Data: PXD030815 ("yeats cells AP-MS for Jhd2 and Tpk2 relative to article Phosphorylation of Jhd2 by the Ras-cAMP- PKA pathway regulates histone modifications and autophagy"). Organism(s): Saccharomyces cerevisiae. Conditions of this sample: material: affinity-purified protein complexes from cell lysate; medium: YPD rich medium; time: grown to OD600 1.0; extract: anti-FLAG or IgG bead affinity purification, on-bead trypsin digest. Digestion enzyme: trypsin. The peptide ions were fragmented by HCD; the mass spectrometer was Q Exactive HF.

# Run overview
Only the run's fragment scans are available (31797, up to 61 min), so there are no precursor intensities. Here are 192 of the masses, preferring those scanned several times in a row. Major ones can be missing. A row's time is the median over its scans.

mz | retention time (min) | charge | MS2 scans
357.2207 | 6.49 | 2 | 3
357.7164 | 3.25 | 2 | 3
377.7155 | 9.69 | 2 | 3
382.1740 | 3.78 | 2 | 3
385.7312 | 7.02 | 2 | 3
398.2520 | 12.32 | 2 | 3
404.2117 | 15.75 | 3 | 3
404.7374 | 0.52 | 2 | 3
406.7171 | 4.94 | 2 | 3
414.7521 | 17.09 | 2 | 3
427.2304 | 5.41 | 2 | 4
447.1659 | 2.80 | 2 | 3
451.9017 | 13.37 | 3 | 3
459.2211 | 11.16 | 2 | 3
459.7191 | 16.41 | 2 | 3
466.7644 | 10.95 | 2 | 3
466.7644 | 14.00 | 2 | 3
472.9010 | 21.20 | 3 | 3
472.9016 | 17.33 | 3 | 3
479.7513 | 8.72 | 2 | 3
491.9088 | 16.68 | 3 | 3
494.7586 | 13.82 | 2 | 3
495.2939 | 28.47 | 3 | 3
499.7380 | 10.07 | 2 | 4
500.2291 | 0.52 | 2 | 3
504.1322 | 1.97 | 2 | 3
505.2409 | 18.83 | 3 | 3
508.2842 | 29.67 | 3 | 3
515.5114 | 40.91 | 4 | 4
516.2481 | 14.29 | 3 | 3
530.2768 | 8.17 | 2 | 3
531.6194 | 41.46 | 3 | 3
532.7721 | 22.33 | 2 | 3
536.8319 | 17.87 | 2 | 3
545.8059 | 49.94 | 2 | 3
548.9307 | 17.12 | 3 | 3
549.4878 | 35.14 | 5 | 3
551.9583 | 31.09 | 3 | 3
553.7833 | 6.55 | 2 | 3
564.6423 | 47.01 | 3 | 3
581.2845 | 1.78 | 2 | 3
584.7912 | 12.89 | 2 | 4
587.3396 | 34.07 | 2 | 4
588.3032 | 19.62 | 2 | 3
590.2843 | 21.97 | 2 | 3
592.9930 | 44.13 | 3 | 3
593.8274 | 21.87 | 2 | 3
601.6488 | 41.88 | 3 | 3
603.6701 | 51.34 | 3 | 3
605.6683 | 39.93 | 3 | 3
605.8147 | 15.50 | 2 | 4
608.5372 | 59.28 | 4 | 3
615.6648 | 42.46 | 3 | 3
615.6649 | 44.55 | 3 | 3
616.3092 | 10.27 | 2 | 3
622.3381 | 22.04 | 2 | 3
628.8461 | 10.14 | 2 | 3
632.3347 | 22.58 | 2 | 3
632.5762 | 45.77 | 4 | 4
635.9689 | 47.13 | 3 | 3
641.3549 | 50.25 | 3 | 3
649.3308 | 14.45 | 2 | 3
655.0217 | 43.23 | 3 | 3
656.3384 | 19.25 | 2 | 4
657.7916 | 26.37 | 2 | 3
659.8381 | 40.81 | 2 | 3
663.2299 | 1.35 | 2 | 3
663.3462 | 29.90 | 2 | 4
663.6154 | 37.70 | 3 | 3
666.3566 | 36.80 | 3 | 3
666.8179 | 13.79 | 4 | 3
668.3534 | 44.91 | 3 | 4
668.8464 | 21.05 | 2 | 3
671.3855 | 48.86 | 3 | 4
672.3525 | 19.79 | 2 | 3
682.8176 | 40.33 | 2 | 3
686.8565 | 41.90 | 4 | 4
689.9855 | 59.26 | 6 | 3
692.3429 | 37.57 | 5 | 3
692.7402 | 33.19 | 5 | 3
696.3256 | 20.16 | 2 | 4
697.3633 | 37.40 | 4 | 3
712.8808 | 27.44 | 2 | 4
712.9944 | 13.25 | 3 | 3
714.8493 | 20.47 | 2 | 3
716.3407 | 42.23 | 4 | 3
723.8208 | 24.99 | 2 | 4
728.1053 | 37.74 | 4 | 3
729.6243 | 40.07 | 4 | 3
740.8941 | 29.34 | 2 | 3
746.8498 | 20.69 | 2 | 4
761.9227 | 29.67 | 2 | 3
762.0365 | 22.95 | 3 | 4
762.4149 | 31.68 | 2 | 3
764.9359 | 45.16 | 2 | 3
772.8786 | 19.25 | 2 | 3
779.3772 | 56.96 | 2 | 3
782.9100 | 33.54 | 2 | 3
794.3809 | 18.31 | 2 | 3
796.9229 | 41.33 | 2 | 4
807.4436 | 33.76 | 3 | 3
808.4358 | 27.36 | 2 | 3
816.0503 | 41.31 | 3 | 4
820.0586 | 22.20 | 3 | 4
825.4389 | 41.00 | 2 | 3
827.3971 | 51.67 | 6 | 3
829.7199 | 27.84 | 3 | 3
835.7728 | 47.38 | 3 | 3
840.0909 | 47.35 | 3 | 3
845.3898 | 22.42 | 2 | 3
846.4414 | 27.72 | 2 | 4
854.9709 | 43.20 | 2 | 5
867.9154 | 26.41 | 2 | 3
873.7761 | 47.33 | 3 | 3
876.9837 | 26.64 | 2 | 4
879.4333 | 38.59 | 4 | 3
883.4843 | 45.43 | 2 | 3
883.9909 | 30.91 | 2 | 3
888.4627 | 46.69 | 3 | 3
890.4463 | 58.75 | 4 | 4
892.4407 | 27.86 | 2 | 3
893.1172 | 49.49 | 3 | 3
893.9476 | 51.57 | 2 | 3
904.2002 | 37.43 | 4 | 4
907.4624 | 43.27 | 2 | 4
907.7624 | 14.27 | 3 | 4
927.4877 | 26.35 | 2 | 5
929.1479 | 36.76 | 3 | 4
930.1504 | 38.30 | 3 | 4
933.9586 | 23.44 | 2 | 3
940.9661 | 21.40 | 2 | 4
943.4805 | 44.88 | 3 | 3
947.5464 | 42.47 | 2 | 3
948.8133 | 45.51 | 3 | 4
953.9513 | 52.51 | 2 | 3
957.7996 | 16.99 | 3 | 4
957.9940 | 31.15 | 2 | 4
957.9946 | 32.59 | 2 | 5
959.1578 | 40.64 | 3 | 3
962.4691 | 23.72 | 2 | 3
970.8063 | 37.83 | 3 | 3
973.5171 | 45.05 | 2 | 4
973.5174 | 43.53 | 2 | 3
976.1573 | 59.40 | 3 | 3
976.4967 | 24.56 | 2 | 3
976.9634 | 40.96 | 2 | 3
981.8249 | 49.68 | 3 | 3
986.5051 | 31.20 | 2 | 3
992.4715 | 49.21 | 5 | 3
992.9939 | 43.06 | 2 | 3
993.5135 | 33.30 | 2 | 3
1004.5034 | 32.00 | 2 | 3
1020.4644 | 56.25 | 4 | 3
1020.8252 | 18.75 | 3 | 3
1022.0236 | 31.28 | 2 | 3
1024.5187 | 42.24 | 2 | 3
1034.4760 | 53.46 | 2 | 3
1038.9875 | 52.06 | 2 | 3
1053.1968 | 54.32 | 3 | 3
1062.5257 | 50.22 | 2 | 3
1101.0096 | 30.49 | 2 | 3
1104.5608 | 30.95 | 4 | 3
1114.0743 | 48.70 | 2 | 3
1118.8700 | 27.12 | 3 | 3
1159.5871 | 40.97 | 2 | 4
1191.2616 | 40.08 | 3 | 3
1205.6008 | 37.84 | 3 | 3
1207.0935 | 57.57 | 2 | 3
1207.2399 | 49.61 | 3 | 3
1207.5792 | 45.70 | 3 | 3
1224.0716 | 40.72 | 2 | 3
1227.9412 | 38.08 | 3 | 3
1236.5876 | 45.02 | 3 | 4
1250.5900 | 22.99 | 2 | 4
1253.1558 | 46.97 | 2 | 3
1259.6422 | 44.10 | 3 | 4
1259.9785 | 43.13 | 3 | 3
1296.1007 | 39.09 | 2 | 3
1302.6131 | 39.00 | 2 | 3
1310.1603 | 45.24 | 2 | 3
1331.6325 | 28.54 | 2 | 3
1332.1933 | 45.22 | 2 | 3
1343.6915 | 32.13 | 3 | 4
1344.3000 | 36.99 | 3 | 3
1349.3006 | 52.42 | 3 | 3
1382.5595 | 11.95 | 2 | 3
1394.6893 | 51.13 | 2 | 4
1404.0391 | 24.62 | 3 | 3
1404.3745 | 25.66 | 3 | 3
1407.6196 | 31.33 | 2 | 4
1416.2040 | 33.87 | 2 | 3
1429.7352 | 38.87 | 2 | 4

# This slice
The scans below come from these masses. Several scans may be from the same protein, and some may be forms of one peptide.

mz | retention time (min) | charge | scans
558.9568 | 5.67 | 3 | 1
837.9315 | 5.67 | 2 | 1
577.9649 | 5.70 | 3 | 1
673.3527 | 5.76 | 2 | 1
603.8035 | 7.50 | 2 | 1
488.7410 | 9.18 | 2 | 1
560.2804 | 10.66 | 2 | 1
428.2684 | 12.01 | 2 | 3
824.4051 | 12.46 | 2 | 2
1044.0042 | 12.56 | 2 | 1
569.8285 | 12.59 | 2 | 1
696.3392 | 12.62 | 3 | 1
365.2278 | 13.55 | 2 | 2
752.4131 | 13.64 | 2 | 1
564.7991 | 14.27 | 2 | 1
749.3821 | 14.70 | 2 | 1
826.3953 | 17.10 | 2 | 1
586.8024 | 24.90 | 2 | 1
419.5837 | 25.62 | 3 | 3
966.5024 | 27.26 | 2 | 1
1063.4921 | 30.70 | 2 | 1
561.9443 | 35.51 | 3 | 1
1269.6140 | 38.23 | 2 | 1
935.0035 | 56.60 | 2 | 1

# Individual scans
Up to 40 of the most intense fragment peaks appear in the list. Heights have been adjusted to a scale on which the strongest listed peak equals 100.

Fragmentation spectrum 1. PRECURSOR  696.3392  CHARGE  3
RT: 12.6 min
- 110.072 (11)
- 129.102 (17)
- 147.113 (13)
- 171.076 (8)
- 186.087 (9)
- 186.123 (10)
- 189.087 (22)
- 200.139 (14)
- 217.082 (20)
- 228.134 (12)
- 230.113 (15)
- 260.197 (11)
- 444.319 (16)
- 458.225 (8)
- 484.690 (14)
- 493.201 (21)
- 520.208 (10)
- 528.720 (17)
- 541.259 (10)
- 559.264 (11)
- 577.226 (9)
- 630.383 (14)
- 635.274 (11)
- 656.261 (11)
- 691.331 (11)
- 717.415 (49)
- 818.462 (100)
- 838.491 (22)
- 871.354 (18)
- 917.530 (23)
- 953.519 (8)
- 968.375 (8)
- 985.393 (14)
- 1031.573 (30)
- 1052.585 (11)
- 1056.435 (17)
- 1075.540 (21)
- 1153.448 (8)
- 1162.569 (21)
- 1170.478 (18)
Possible sequences:
1. SESTHNTNNANVTSADALIK, 99%
Fragment ions:
mz,ion
147.113,y1
260.197,y2
444.319,y4
630.383,y6
717.415,y7
818.462,y8
917.530,y9
1031.573,y10
217.082,b2
656.261,b6
871.354,b8
985.393,b9
493.201,b9(2+)
1056.435,b10
528.720,b10(2+)
1170.478,b11
635.274,b12(2+)
129.102,y1-H2O
968.375,b9-NH3
484.690,b9-NH3(2+)
520.208,b10-NH3(2+)
1153.448,b11-NH3
577.226,b11-NH3(2+)
189.087,a2
186.087,int(NA)
110.072,imm H

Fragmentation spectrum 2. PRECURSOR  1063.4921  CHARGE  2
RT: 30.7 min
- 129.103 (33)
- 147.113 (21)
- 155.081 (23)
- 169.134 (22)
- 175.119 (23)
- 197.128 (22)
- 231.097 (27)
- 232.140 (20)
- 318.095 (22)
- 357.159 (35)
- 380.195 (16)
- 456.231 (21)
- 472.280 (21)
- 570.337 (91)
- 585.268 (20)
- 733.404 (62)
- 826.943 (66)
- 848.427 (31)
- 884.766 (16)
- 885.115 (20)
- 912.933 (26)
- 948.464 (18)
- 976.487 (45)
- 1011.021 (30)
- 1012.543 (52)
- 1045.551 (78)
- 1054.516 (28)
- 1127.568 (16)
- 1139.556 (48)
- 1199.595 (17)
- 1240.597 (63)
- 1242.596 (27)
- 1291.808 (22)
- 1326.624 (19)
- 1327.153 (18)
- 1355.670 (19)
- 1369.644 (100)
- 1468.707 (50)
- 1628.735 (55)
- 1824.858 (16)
Possible sequences:
1. TEAPVC(cam)VETYQDYPQLGR, 99%
Fragment ions:
mz,ion
175.119,y1
232.140,y2
570.337,y5
733.404,y6
848.427,y7
976.487,y8
1139.556,y9
1240.597,y10
1369.644,y11
1468.707,y12
1628.735,y13
1824.858,y15
912.933,y15(2+)
231.097,b2
169.134,int(PV-CO)
197.128,int(PV)
357.159,int(PVC(cam))
456.231,int(PVC(cam)V)
585.268,int(PVC(cam)VE)

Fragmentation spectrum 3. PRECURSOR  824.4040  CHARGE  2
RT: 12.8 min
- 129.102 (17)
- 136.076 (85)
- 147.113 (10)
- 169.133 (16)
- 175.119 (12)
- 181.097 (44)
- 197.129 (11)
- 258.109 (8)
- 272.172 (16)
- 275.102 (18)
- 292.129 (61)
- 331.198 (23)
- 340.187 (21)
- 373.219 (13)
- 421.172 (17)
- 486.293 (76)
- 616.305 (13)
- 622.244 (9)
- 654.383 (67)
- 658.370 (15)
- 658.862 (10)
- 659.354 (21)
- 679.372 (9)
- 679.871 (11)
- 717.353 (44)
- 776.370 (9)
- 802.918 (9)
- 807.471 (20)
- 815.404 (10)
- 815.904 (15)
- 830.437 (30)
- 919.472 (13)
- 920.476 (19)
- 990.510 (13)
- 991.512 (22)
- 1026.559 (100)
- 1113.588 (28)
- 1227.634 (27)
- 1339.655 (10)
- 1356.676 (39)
Possible sequences:
1. YQENSPVITNETPR, 99%
Fragment ions:
mz,ion
175.119,y1
272.172,y2
373.219,y3
616.305,y5
717.353,y6
830.437,y7
1026.559,y9
1113.588,y10
1227.634,y11
1356.676,y12
292.129,b2
421.172,b3
622.244,b5
1339.655,y12-NH3
275.102,b2-NH3
815.404,p-H2O(2+)
169.133,int(PV-CO)
197.129,int(PV)
258.109,int(QE)
136.076,imm Y
815.904,p-H2O(2+) iso1

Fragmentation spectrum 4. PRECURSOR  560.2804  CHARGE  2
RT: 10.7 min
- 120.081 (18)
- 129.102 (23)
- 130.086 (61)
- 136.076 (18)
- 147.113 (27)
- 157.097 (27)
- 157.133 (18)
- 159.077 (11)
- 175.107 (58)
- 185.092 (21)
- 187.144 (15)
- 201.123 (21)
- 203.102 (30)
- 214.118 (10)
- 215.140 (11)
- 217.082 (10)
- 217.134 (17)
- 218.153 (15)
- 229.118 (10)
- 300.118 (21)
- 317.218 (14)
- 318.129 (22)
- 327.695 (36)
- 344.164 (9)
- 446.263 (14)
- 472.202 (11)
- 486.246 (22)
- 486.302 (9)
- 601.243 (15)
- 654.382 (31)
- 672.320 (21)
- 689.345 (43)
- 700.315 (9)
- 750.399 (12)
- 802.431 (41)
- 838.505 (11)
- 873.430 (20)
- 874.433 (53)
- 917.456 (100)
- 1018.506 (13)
Possible sequences:
1. TTDLQDEVAK, 99%
Fragment ions:
mz,ion
147.113,y1
218.153,y2
317.218,y3
446.263,y4
689.345,y6
802.431,y7
917.456,y8
1018.506,y9
203.102,b2
318.129,b3
129.102,y1-H2O
130.086,y1-NH3
201.123,y2-NH3
672.320,y6-NH3
185.092,b2-H2O
300.118,b3-H2O
175.107,a2
217.082,int(TD)
229.118,int(DL)
472.202,int(DLQD)

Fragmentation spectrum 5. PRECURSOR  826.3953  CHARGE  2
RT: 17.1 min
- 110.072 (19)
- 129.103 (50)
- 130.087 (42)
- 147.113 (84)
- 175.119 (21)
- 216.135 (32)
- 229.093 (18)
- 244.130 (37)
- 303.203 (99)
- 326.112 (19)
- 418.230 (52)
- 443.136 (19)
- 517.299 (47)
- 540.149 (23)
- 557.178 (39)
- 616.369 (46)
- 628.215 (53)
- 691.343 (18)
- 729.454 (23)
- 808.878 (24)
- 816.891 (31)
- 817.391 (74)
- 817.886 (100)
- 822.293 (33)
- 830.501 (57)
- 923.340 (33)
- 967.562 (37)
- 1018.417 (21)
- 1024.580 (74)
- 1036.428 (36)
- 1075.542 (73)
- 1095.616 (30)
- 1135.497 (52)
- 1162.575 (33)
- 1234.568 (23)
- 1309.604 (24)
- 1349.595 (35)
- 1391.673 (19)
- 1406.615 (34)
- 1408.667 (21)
Possible sequences:
1. C(pyrocam)AGGNNAGHTIVVDGVK, 70%
Fragment ions:
mz,ion
147.113,y1
303.203,y3
418.230,y4
517.299,y5
616.369,y6
729.454,y7
830.501,y8
967.562,y9
1024.580,y10
1095.616,y11
443.136,b5
557.178,b6
628.215,b7
822.293,b9
923.340,b10
1036.428,b11
1135.497,b12
1234.568,b13
1349.595,b14
1406.615,b15
129.103,y1-H2O
130.087,y1-NH3
540.149,b6-NH3
1018.417,b11-H2O
817.391,p-H2O(2+)
817.886,p-NH3(2+)
229.093,int(NN)
110.072,imm H

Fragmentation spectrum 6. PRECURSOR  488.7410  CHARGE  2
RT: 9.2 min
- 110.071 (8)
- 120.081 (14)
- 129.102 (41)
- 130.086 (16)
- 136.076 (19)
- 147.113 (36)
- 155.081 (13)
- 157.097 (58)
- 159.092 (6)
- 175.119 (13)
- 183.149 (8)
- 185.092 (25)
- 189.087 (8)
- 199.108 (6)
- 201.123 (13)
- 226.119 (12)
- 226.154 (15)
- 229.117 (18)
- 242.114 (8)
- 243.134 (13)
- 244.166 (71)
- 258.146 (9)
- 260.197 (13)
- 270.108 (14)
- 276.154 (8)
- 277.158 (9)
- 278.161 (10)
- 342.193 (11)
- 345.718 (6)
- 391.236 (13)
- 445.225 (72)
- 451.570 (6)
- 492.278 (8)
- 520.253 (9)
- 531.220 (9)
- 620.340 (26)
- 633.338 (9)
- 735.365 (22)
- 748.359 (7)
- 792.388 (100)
Possible sequences:
1. SPGDGATFPK, 99%
Fragment ions:
mz,ion
147.113,y1
244.166,y2
391.236,y3
492.278,y4
620.340,y6
735.365,y7
792.388,y8
445.225,y9(2+)
185.092,b2
242.114,b3
129.102,y1-H2O
130.086,y1-NH3
226.154,y2-H2O
157.097,a2
155.081,int(PG)
270.108,int(PGD)
120.081,imm F

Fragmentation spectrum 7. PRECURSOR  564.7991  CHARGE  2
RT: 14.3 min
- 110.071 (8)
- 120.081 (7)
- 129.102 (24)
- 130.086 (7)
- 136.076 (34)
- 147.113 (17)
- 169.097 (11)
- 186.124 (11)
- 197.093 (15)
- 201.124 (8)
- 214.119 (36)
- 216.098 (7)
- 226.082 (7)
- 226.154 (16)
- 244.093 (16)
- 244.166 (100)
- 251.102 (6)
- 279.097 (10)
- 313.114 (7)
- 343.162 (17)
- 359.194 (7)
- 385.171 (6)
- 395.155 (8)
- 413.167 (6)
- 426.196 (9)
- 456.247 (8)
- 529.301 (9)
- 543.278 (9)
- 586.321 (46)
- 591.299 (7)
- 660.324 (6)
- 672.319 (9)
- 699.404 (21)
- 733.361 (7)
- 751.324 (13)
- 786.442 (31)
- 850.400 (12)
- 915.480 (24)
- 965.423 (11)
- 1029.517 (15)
Possible sequences:
1. VNESLGGLDPK, 99%
Fragment ions:
mz,ion
147.113,y1
244.166,y2
359.194,y3
529.301,y5
586.321,y6
699.404,y7
786.442,y8
915.480,y9
1029.517,y10
214.119,b2
343.162,b3
543.278,b5
129.102,y1-H2O
130.086,y1-NH3
226.154,y2-H2O
197.093,b2-NH3
413.167,b4-NH3
186.124,a2
201.124,int(SL)
216.098,int(NE-CO)
226.082,int(NE-H2O)
244.093,int(NE)

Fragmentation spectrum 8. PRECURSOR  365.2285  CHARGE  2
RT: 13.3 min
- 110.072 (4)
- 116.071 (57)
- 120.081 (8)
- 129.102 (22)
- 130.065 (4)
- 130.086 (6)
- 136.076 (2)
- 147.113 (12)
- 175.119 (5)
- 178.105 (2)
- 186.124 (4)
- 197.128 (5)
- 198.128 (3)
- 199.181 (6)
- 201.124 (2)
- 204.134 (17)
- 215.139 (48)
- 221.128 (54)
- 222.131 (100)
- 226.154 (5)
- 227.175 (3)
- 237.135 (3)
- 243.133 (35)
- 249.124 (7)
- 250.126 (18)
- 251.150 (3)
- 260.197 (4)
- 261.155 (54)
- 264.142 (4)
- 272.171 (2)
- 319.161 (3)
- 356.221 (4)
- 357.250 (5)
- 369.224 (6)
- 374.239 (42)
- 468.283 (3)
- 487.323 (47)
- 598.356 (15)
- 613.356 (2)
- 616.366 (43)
Possible sequences:
1. IEILGGK, 99%
Fragment ions:
mz,ion
147.113,y1
204.134,y2
261.155,y3
374.239,y4
487.323,y5
616.366,y6
243.133,b2
356.221,b3
129.102,y1-H2O
130.086,y1-NH3
186.124,y2-H2O
598.356,y6-H2O
215.139,a2
199.181,int(IL-CO)
227.175,int(IL)

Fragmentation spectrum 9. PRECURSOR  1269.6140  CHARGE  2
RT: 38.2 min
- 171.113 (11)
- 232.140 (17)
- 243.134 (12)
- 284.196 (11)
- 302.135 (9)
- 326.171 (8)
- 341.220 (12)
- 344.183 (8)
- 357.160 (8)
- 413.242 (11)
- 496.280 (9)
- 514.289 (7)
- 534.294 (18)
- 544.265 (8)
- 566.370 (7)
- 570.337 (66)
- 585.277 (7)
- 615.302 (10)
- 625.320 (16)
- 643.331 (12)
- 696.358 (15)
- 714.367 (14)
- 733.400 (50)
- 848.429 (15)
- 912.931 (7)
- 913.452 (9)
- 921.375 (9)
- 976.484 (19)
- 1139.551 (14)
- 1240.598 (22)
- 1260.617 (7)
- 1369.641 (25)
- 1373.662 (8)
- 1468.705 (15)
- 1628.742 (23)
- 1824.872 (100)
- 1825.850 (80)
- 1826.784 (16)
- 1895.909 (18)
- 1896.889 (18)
Relative to scan 2, this peptide measures about 412.24 Da heavier. Shared peaks include that scan's y8, y9, y10, y11, y12, y13, y15 and y15(2+). Shifted by that mass: that scan's b2 to 643.331 (b6 here).
Possible sequences:
1. AVLETEAPVC(cam)VETYQDYPQLGR, 99%
Fragment ions:
mz,ion
232.140,y2
570.337,y5
733.400,y6
848.429,y7
976.484,y8
1139.551,y9
1240.598,y10
1369.641,y11
1468.705,y12
1628.742,y13
1824.872,y15
912.931,y15(2+)
1895.909,y16
171.113,b2
284.196,b3
413.242,b4
514.289,b5
643.331,b6
714.367,b7
496.280,b5-H2O
625.320,b6-H2O
696.358,b7-H2O
1260.617,p-H2O(2+)
243.134,int(LE)
302.135,int(TEA)
326.171,int(LET-H2O)
344.183,int(LET)
357.160,int(PVC(cam))

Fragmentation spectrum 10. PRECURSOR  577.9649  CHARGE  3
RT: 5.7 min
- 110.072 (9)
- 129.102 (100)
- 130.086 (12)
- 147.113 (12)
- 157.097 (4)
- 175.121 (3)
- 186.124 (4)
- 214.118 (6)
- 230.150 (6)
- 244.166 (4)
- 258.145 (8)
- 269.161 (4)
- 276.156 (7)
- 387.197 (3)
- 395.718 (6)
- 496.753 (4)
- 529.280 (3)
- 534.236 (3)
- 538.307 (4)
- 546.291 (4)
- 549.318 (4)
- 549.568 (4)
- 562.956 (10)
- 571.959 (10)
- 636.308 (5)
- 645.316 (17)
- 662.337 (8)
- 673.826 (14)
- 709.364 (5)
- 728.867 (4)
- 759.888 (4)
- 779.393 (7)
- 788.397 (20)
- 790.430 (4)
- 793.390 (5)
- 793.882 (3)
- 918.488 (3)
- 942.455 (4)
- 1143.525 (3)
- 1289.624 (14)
Possible sequences:
1. (cam)-VGTKPAESDKKEEEK, 85%
Fragment ions:
mz,ion
147.113,y1
276.156,y2
534.236,y4
662.337,y5
790.430,y6
395.718,y6(2+)
496.753,y8(2+)
1289.624,y11
645.316,y11(2+)
709.364,y12(2+)
759.888,y13(2+)
788.397,y14(2+)
157.097,b1
214.118,b2
942.455,b9
728.867,b13(2+)
793.390,b14(2+)
130.086,y1-NH3
258.145,y2-H2O
636.308,y11-H2O(2+)
779.393,y14-H2O(2+)
129.102,a1
186.124,a2
571.959,p-H2O(3+)
230.150,int(TK)

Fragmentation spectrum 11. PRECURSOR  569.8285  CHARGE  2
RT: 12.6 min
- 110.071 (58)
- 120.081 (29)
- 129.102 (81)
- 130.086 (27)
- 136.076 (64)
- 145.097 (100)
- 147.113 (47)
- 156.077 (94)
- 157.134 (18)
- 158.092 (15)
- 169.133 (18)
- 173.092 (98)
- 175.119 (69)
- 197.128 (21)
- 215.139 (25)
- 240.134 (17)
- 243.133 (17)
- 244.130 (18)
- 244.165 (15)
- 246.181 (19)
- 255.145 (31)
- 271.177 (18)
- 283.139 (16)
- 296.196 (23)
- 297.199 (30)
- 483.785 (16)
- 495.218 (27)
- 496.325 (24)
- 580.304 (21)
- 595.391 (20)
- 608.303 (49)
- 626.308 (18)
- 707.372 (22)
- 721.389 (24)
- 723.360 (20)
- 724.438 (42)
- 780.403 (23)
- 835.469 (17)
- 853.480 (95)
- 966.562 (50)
Possible sequences:
1. TAIEEVHIVK, 99%
Fragment ions:
mz,ion
147.113,y1
246.181,y2
496.325,y4
595.391,y5
724.438,y6
853.480,y7
966.562,y8
483.785,y8(2+)
173.092,b2
129.102,y1-H2O
130.086,y1-NH3
835.469,y7-H2O
145.097,a2
215.139,int(IE-CO)
243.133,int(IE)
495.218,int(EEVH)
110.071,imm H

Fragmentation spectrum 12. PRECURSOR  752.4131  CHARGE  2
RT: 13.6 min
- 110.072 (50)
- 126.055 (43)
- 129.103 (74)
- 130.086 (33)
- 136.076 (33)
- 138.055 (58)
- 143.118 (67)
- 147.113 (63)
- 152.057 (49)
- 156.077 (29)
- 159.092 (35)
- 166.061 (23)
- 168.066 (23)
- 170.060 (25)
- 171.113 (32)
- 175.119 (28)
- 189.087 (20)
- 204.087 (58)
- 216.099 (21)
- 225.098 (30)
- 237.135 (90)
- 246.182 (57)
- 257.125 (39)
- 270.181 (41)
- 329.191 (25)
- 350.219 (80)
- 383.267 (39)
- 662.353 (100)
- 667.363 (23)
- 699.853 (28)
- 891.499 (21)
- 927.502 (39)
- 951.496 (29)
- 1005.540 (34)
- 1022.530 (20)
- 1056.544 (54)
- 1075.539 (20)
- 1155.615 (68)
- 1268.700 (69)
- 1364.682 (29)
Possible sequences:
1. AVGTGLNTKPGFDVK, 90%
Fragment ions:
mz,ion
147.113,y1
246.182,y2
662.353,y6
891.499,y8
1005.540,y9
667.363,y13(2+)
171.113,b2
129.103,y1-H2O
130.086,y1-NH3
143.118,a2
216.099,int(GTG)

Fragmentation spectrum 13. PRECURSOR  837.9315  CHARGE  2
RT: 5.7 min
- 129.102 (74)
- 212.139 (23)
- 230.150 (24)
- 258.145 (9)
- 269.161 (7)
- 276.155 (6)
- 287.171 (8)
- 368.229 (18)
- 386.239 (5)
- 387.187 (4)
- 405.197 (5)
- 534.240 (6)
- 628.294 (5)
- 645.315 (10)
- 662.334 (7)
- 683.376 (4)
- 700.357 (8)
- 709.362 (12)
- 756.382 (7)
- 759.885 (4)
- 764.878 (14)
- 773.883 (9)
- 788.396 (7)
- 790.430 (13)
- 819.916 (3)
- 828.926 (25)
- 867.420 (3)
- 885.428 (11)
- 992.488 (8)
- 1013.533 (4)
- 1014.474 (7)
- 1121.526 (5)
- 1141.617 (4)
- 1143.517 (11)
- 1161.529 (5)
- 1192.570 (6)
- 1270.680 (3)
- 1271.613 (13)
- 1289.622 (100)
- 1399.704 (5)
Relative to scan 10, the neutral mass is about 57.02 Da lighter. Recurring here: scan 10's y4, y5, y6, y11, y11(2+), y12(2+), y13(2+) and y14(2+). Moved by the same mass, divided by the ion's charge: scan 10's b9 to 885.428, b13(2+) to 700.357, b14(2+) to 764.878.
Possible sequences:
1. VGTKPAESDKKEEEK, 99%
Fragment ions:
mz,ion
276.155,y2
405.197,y3
534.240,y4
662.334,y5
790.430,y6
992.488,y8
1121.526,y9
1192.570,y10
1289.622,y11
645.315,y11(2+)
709.362,y12(2+)
759.885,y13(2+)
788.396,y14(2+)
258.145,b3
386.239,b4
683.376,b7
885.428,b9
1013.533,b10
1141.617,b11
1399.704,b13
700.357,b13(2+)
764.878,b14(2+)
387.187,y3-H2O
1271.613,y11-H2O
368.229,b4-H2O
867.420,b9-H2O
129.102,a2
230.150,a3
828.926,p-H2O(2+)
269.161,int(GTK-H2O)
287.171,int(GTK)
628.294,int(PAESDK)

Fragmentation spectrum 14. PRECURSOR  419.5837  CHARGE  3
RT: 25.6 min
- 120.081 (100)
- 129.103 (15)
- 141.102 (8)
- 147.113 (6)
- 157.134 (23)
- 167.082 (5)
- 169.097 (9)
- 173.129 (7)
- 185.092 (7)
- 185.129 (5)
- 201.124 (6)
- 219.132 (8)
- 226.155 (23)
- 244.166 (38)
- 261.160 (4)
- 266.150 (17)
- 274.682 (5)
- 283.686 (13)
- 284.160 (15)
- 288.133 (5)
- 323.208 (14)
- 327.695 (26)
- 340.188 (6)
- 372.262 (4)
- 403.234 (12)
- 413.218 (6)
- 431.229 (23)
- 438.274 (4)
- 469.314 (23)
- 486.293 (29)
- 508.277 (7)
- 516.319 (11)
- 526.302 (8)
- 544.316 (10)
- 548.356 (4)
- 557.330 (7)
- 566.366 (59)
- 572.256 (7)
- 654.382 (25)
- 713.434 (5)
Possible sequences:
1. PSVFIFPPKPK, 99%
Fragment ions:
mz,ion
147.113,y1
244.166,y2
372.262,y3
469.314,y4
566.366,y5
283.686,y5(2+)
713.434,y6
185.092,b2
284.160,b3
431.229,b4
544.316,b5
129.103,y1-H2O
226.155,y2-H2O
167.082,b2-H2O
266.150,b3-H2O
413.218,b4-H2O
526.302,b5-H2O
403.234,a4
516.319,a5
261.160,int(FI)
323.208,int(PPK)
120.081,imm F

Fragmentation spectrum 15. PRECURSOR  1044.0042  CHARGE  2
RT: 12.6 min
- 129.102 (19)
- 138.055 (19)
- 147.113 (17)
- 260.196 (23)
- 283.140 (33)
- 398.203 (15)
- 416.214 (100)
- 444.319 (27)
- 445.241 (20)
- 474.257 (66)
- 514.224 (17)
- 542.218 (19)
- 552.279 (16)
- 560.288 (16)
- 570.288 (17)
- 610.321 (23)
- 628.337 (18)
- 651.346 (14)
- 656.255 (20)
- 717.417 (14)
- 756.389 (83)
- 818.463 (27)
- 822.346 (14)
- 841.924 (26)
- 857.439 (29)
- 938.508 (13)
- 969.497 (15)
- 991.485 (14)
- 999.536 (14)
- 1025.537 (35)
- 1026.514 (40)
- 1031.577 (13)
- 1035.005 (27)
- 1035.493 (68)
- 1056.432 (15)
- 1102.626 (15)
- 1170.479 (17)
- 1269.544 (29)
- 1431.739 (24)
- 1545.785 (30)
The same neutral mass as scan 1, at another charge and at about the same time. The peaks in common include that scan's b10, b11, y1, y2, y4, y7, y8 and y10.
Possible sequences:
1. SESTHNTNNANVTSADALIK, 99%
Fragment ions:
mz,ion
147.113,y1
260.196,y2
444.319,y4
717.417,y7
818.463,y8
1031.577,y10
1102.626,y11
1431.739,y14
1545.785,y15
841.924,y16(2+)
542.218,b5
656.255,b6
1056.432,b10
1170.479,b11
1269.544,b12
822.346,b16(2+)
129.102,y1-H2O
991.485,y19-H2O(2+)
514.224,a5
1035.005,p-H2O(2+)
1035.493,p-NH3(2+)

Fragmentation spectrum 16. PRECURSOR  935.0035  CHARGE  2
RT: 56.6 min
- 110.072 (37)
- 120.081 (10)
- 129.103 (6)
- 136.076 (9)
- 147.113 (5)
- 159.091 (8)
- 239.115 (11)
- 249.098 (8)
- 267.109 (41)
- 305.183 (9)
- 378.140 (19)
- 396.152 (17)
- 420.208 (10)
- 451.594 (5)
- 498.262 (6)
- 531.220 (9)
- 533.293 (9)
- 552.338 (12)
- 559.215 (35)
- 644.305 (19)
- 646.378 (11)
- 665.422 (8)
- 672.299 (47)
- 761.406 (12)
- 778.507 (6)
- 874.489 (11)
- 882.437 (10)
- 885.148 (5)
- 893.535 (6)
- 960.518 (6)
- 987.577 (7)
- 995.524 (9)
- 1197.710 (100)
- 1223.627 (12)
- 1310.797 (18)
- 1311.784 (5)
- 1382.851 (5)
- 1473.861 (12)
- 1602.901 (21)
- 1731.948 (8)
Possible sequences:
1. HEEYLPLIIDIIDSAK, 99%
Fragment ions:
mz,ion
147.113,y1
305.183,y3
420.208,y4
533.293,y5
646.378,y6
761.406,y7
874.489,y8
987.577,y9
1197.710,y11
1310.797,y12
1473.861,y13
1602.901,y14
1731.948,y15
267.109,b2
396.152,b3
559.215,b4
672.299,b5
882.437,b7
995.524,b8
498.262,b8(2+)
1223.627,b10
129.103,y1-H2O
249.098,b2-H2O
378.140,b3-H2O
239.115,a2
531.220,a4
644.305,a5
552.338,int(PLIID)
665.422,int(PLIIDI)
110.072,imm H
136.076,imm Y

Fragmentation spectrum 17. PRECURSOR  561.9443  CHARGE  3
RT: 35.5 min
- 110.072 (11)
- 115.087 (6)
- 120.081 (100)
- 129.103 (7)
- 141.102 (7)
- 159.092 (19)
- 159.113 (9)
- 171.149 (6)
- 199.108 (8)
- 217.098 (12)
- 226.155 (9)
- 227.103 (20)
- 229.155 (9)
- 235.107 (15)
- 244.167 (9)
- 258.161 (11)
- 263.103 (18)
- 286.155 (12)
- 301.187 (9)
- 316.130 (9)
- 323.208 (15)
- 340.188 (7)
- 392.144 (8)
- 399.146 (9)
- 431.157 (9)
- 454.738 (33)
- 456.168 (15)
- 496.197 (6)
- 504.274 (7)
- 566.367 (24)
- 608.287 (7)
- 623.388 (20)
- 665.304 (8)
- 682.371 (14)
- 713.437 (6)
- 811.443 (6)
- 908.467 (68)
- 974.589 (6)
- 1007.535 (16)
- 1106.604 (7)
Possible sequences:
1. FDEWVVPEHMLGPK, 99%
Fragment ions:
mz,ion
244.167,y2
301.187,y3
682.371,y6
908.467,y8
454.738,y8(2+)
1007.535,y9
504.274,y9(2+)
1106.604,y10
263.103,b2
392.144,b3
129.103,y1-H2O
226.155,y2-H2O
235.107,a2
199.108,int(PE-CO)
227.103,int(PE)
258.161,int(WV-CO)
286.155,int(WV)
316.130,int(EW)
431.157,int(DEW)
608.287,int(PEHML)
665.304,int(PEHMLG)
110.072,imm H
120.081,imm F
159.092,imm W

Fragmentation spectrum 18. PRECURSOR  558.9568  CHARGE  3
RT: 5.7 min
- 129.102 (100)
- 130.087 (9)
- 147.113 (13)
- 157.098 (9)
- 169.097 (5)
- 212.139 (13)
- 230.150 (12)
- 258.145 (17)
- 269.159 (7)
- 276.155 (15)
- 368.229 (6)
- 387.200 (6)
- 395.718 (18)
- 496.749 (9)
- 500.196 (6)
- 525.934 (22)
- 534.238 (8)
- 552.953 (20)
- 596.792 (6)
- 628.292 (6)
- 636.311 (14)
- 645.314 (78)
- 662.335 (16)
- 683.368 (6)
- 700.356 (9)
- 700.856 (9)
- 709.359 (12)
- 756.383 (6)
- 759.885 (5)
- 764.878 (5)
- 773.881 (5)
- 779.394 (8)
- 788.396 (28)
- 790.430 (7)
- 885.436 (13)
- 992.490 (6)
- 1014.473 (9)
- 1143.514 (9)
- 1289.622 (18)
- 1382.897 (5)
Same neutral mass as scan 13, in a different charge state and at about the same time. The peaks in common include that scan's y5, y6, y8, y11, y11(2+), y12(2+), y13(2+) and y14(2+).
Possible sequences:
1. VGTKPAESDKKEEEK, 99%
Fragment ions:
mz,ion
147.113,y1
276.155,y2
534.238,y4
662.335,y5
790.430,y6
395.718,y6(2+)
992.490,y8
496.749,y8(2+)
596.792,y10(2+)
1289.622,y11
645.314,y11(2+)
709.359,y12(2+)
759.885,y13(2+)
788.396,y14(2+)
525.934,y14(3+)
157.098,b2
258.145,b3
683.368,b7
885.436,b9
700.356,b13(2+)
764.878,b14(2+)
130.087,y1-NH3
636.311,y11-H2O(2+)
700.856,y12-NH3(2+)
779.394,y14-H2O(2+)
368.229,b4-H2O
129.102,a2
230.150,a3
552.953,p-H2O(3+)
169.097,int(PA)
500.196,int(PAESD)
628.292,int(PAESDK)

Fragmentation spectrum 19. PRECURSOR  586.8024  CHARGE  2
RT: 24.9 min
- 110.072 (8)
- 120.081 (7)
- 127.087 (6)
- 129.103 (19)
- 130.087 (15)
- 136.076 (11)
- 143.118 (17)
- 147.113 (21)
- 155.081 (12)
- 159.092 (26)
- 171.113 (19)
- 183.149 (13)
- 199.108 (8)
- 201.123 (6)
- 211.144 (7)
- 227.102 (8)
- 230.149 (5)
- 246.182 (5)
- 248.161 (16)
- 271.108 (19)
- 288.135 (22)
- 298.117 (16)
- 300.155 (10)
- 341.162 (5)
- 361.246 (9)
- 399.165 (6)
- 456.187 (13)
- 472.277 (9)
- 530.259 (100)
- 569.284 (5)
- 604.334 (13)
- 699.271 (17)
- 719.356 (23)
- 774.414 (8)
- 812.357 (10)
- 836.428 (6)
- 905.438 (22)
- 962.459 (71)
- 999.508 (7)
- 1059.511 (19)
Possible sequences:
1. LPGWDQDITK, 99%
Fragment ions:
mz,ion
147.113,y1
248.161,y2
361.246,y3
604.334,y5
719.356,y6
905.438,y7
962.459,y8
1059.511,y9
530.259,y9(2+)
211.144,b2
812.357,b7
129.103,y1-H2O
130.087,y1-NH3
230.149,y2-H2O
183.149,a2
127.087,int(PG-CO)
155.081,int(PG)
341.162,int(PGW)
456.187,int(PGWD)
699.271,int(PGWDQD)
159.092,imm W

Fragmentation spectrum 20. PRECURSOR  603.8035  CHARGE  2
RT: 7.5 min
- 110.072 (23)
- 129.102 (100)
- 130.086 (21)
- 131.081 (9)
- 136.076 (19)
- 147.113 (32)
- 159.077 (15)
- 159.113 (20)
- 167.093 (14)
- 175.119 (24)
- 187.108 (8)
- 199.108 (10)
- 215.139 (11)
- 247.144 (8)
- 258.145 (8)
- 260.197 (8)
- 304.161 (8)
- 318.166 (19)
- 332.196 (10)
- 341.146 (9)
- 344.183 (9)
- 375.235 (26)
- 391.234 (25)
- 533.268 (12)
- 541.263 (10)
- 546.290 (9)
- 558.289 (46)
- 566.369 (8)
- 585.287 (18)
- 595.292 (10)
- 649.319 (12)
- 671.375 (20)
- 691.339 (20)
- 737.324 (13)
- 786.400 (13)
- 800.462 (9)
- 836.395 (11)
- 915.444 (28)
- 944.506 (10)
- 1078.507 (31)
Possible sequences:
1. KYEDLPENAK, 99%
Fragment ions:
mz,ion
147.113,y1
332.196,y3
558.289,y5
671.375,y6
786.400,y7
915.444,y8
1078.507,y9
649.319,b5
129.102,y1-H2O
130.086,y1-NH3
541.263,y5-NH3
595.292,p-NH3(2+)
341.146,int(PEN)
136.076,imm Y

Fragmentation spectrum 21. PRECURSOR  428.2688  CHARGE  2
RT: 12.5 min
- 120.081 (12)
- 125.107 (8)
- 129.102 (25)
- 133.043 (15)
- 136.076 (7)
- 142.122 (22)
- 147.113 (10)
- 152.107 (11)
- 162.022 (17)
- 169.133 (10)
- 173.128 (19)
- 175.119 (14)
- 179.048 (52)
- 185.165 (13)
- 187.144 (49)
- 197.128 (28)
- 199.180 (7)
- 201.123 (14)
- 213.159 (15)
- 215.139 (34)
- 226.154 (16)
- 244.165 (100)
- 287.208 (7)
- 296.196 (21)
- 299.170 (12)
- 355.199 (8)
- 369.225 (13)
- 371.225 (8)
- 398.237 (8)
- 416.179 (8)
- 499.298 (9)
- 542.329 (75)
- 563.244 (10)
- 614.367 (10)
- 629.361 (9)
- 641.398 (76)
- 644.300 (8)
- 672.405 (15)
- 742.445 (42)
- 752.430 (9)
Possible sequences:
1. LVTALNPK, 98%
Fragment ions:
mz,ion
147.113,y1
244.165,y2
542.329,y5
742.445,y7
213.159,b2
129.102,y1-H2O
226.154,y2-H2O
296.196,b3-H2O
185.165,a2
299.170,int(ALN)

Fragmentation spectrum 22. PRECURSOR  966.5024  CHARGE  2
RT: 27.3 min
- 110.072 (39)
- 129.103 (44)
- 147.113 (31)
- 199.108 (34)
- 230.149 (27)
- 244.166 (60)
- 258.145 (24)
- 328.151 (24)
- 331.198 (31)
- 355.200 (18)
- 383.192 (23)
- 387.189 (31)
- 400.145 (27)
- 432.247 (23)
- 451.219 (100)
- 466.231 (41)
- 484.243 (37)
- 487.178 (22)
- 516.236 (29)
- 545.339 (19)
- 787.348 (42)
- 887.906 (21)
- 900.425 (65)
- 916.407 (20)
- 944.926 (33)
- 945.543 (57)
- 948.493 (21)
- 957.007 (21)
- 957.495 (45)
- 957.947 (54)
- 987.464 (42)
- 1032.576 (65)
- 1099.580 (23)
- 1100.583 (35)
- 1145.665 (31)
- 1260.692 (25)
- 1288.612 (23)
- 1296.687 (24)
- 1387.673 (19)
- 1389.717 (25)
Possible sequences:
1. KGVEEEDISPGFVLTSPK, 99%
Fragment ions:
mz,ion
147.113,y1
244.166,y2
331.198,y3
432.247,y4
945.543,y9
1032.576,y10
1145.665,y11
1260.692,y12
1389.717,y13
787.348,b7
900.425,b8
987.464,b9
1288.612,b12
1387.673,b13
129.103,y1-H2O
957.495,p-H2O(2+)
355.200,int(ISPG)

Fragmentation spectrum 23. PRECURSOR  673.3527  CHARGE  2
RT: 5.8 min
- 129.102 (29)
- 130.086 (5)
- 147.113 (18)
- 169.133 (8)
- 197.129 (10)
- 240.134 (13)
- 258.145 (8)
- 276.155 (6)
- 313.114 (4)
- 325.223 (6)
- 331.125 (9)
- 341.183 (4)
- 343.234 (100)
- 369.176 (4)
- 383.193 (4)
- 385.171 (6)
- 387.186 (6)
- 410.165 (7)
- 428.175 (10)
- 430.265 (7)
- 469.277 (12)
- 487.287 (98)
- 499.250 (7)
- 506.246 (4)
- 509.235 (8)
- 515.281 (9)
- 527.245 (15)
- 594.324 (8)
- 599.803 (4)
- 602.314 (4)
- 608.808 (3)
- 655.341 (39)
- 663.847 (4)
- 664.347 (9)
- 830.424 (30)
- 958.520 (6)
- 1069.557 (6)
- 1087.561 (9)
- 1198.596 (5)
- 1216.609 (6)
Possible sequences:
1. KEEKPVQTEEK as its M+1 isotope, 99%
Fragment ions:
mz,ion
147.113,y1
276.155,y2
506.246,y4
830.424,y7
958.520,y8
1087.561,y9
1216.609,y10
608.808,y10(2+)
258.145,b2
387.186,b3
515.281,b4
1069.557,b9
1198.596,b10
599.803,b10(2+)
129.102,y1-H2O
130.086,y1-NH3
240.134,b2-H2O
369.176,b3-H2O
594.324,b5-H2O
487.287,a4
663.847,p-H2O(2+)
664.347,p-NH3(2+)
325.223,int(KPV)

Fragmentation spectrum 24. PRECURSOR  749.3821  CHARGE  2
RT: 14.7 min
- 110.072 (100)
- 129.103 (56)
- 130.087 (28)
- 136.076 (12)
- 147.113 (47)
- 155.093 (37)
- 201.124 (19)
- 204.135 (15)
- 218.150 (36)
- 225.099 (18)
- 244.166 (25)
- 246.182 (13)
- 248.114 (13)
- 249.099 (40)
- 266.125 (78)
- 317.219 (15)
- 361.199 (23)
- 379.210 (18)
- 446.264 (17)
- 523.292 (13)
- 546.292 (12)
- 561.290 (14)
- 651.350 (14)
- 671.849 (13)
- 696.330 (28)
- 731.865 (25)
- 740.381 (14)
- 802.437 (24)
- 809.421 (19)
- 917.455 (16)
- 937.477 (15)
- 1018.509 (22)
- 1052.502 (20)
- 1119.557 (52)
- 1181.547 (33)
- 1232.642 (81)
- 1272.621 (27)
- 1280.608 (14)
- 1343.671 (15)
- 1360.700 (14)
Against scan 4, the neutral mass is about 378.20 Da heavier. Recurring here: that scan's y1, y2, y3, y4, y7, y8 and y9. Moved by the same mass: that scan's b3 to 696.330 (b6 here).
Possible sequences:
1. HQLTTDLQDEVAK, 99%
Fragment ions:
mz,ion
147.113,y1
218.150,y2
317.219,y3
446.264,y4
561.290,y5
802.437,y7
917.455,y8
1018.509,y9
1119.557,y10
1232.642,y11
1360.700,y12
266.125,b2
379.210,b3
696.330,b6
809.421,b7
937.477,b8
1052.502,b9
1181.547,b10
1280.608,b11
129.103,y1-H2O
130.087,y1-NH3
201.124,y2-NH3
1343.671,y12-NH3
671.849,y12-H2O(2+)
248.114,b2-H2O
249.099,b2-NH3
361.199,b3-H2O
740.381,p-H2O(2+)
110.072,imm H

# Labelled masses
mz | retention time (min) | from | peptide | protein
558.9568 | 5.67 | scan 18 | VGTKPAESDKKEEEK | SUP35
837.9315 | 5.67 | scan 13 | VGTKPAESDKKEEEK | SUP35
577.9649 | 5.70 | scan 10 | (cam)-VGTKPAESDKKEEEK | SUP35
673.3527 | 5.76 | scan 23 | KEEKPVQTEEK as its M+1 isotope | SUP35
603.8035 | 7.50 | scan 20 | KYEDLPENAK | ADE12
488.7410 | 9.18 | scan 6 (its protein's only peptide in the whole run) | SPGDGATFPK | FPR1 (rests on one peptide)
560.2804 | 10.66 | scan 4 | TTDLQDEVAK | KAP123
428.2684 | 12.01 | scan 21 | LVTALNPK | FUM1
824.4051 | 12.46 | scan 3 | YQENSPVITNETPR | KAP123
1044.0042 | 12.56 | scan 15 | SESTHNTNNANVTSADALIK | SUP35
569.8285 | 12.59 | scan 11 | TAIEEVHIVK | SUP35
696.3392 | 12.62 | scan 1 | SESTHNTNNANVTSADALIK | SUP35
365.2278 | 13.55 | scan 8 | IEILGGK | FUM1
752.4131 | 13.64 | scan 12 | AVGTGLNTKPGFDVK | FUM1
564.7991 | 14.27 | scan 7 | VNESLGGLDPK | FUM1
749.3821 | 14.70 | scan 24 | HQLTTDLQDEVAK | KAP123
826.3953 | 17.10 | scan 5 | C(pyrocam)AGGNNAGHTIVVDGVK (uncertain) | ADE12, if the peptide is right
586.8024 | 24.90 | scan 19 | LPGWDQDITK | ADE12
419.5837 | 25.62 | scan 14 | PSVFIFPPKPK | -
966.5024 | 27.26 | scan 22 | KGVEEEDISPGFVLTSPK | SUP35
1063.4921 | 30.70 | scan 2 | TEAPVC(cam)VETYQDYPQLGR | SUP35
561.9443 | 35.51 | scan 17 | FDEWVVPEHMLGPK | FUM1
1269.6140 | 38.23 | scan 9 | AVLETEAPVC(cam)VETYQDYPQLGR | SUP35
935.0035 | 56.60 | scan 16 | HEEYLPLIIDIIDSAK | KAP123

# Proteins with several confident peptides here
- Scans 1, 2, 9, 10, 11, 13, 15, 18, 22 and 23: 7 peptides of Eukaryotic peptide chain release factor GTP-binding subunit (SUP35, P05453). These scans cover residues 161-175, 195-205, 221-240, 556-573, 607-616 and 644-665 of its 685 residues.
- Scans 3, 4, 16 and 24: 4 peptides of Importin subunit beta-4 (KAP123, P40069). These scans cover residues 422-434, 436-451 and 1029-1042 of its 1113 residues.
- Scans 7, 8, 12, 17 and 21: 5 peptides of Fumarate hydratase, mitochondrial (FUM1, P08417). These scans cover residues 84-94, 141-147, 256-270, 433-440 and 475-488 of its 488 residues.
- Scans 19 and 20: 2 peptides of Adenylosuccinate synthetase (ADE12, P80210). These scans cover residues 380-389 and 392-401 of its 433 residues. Scan 5 may belong here too.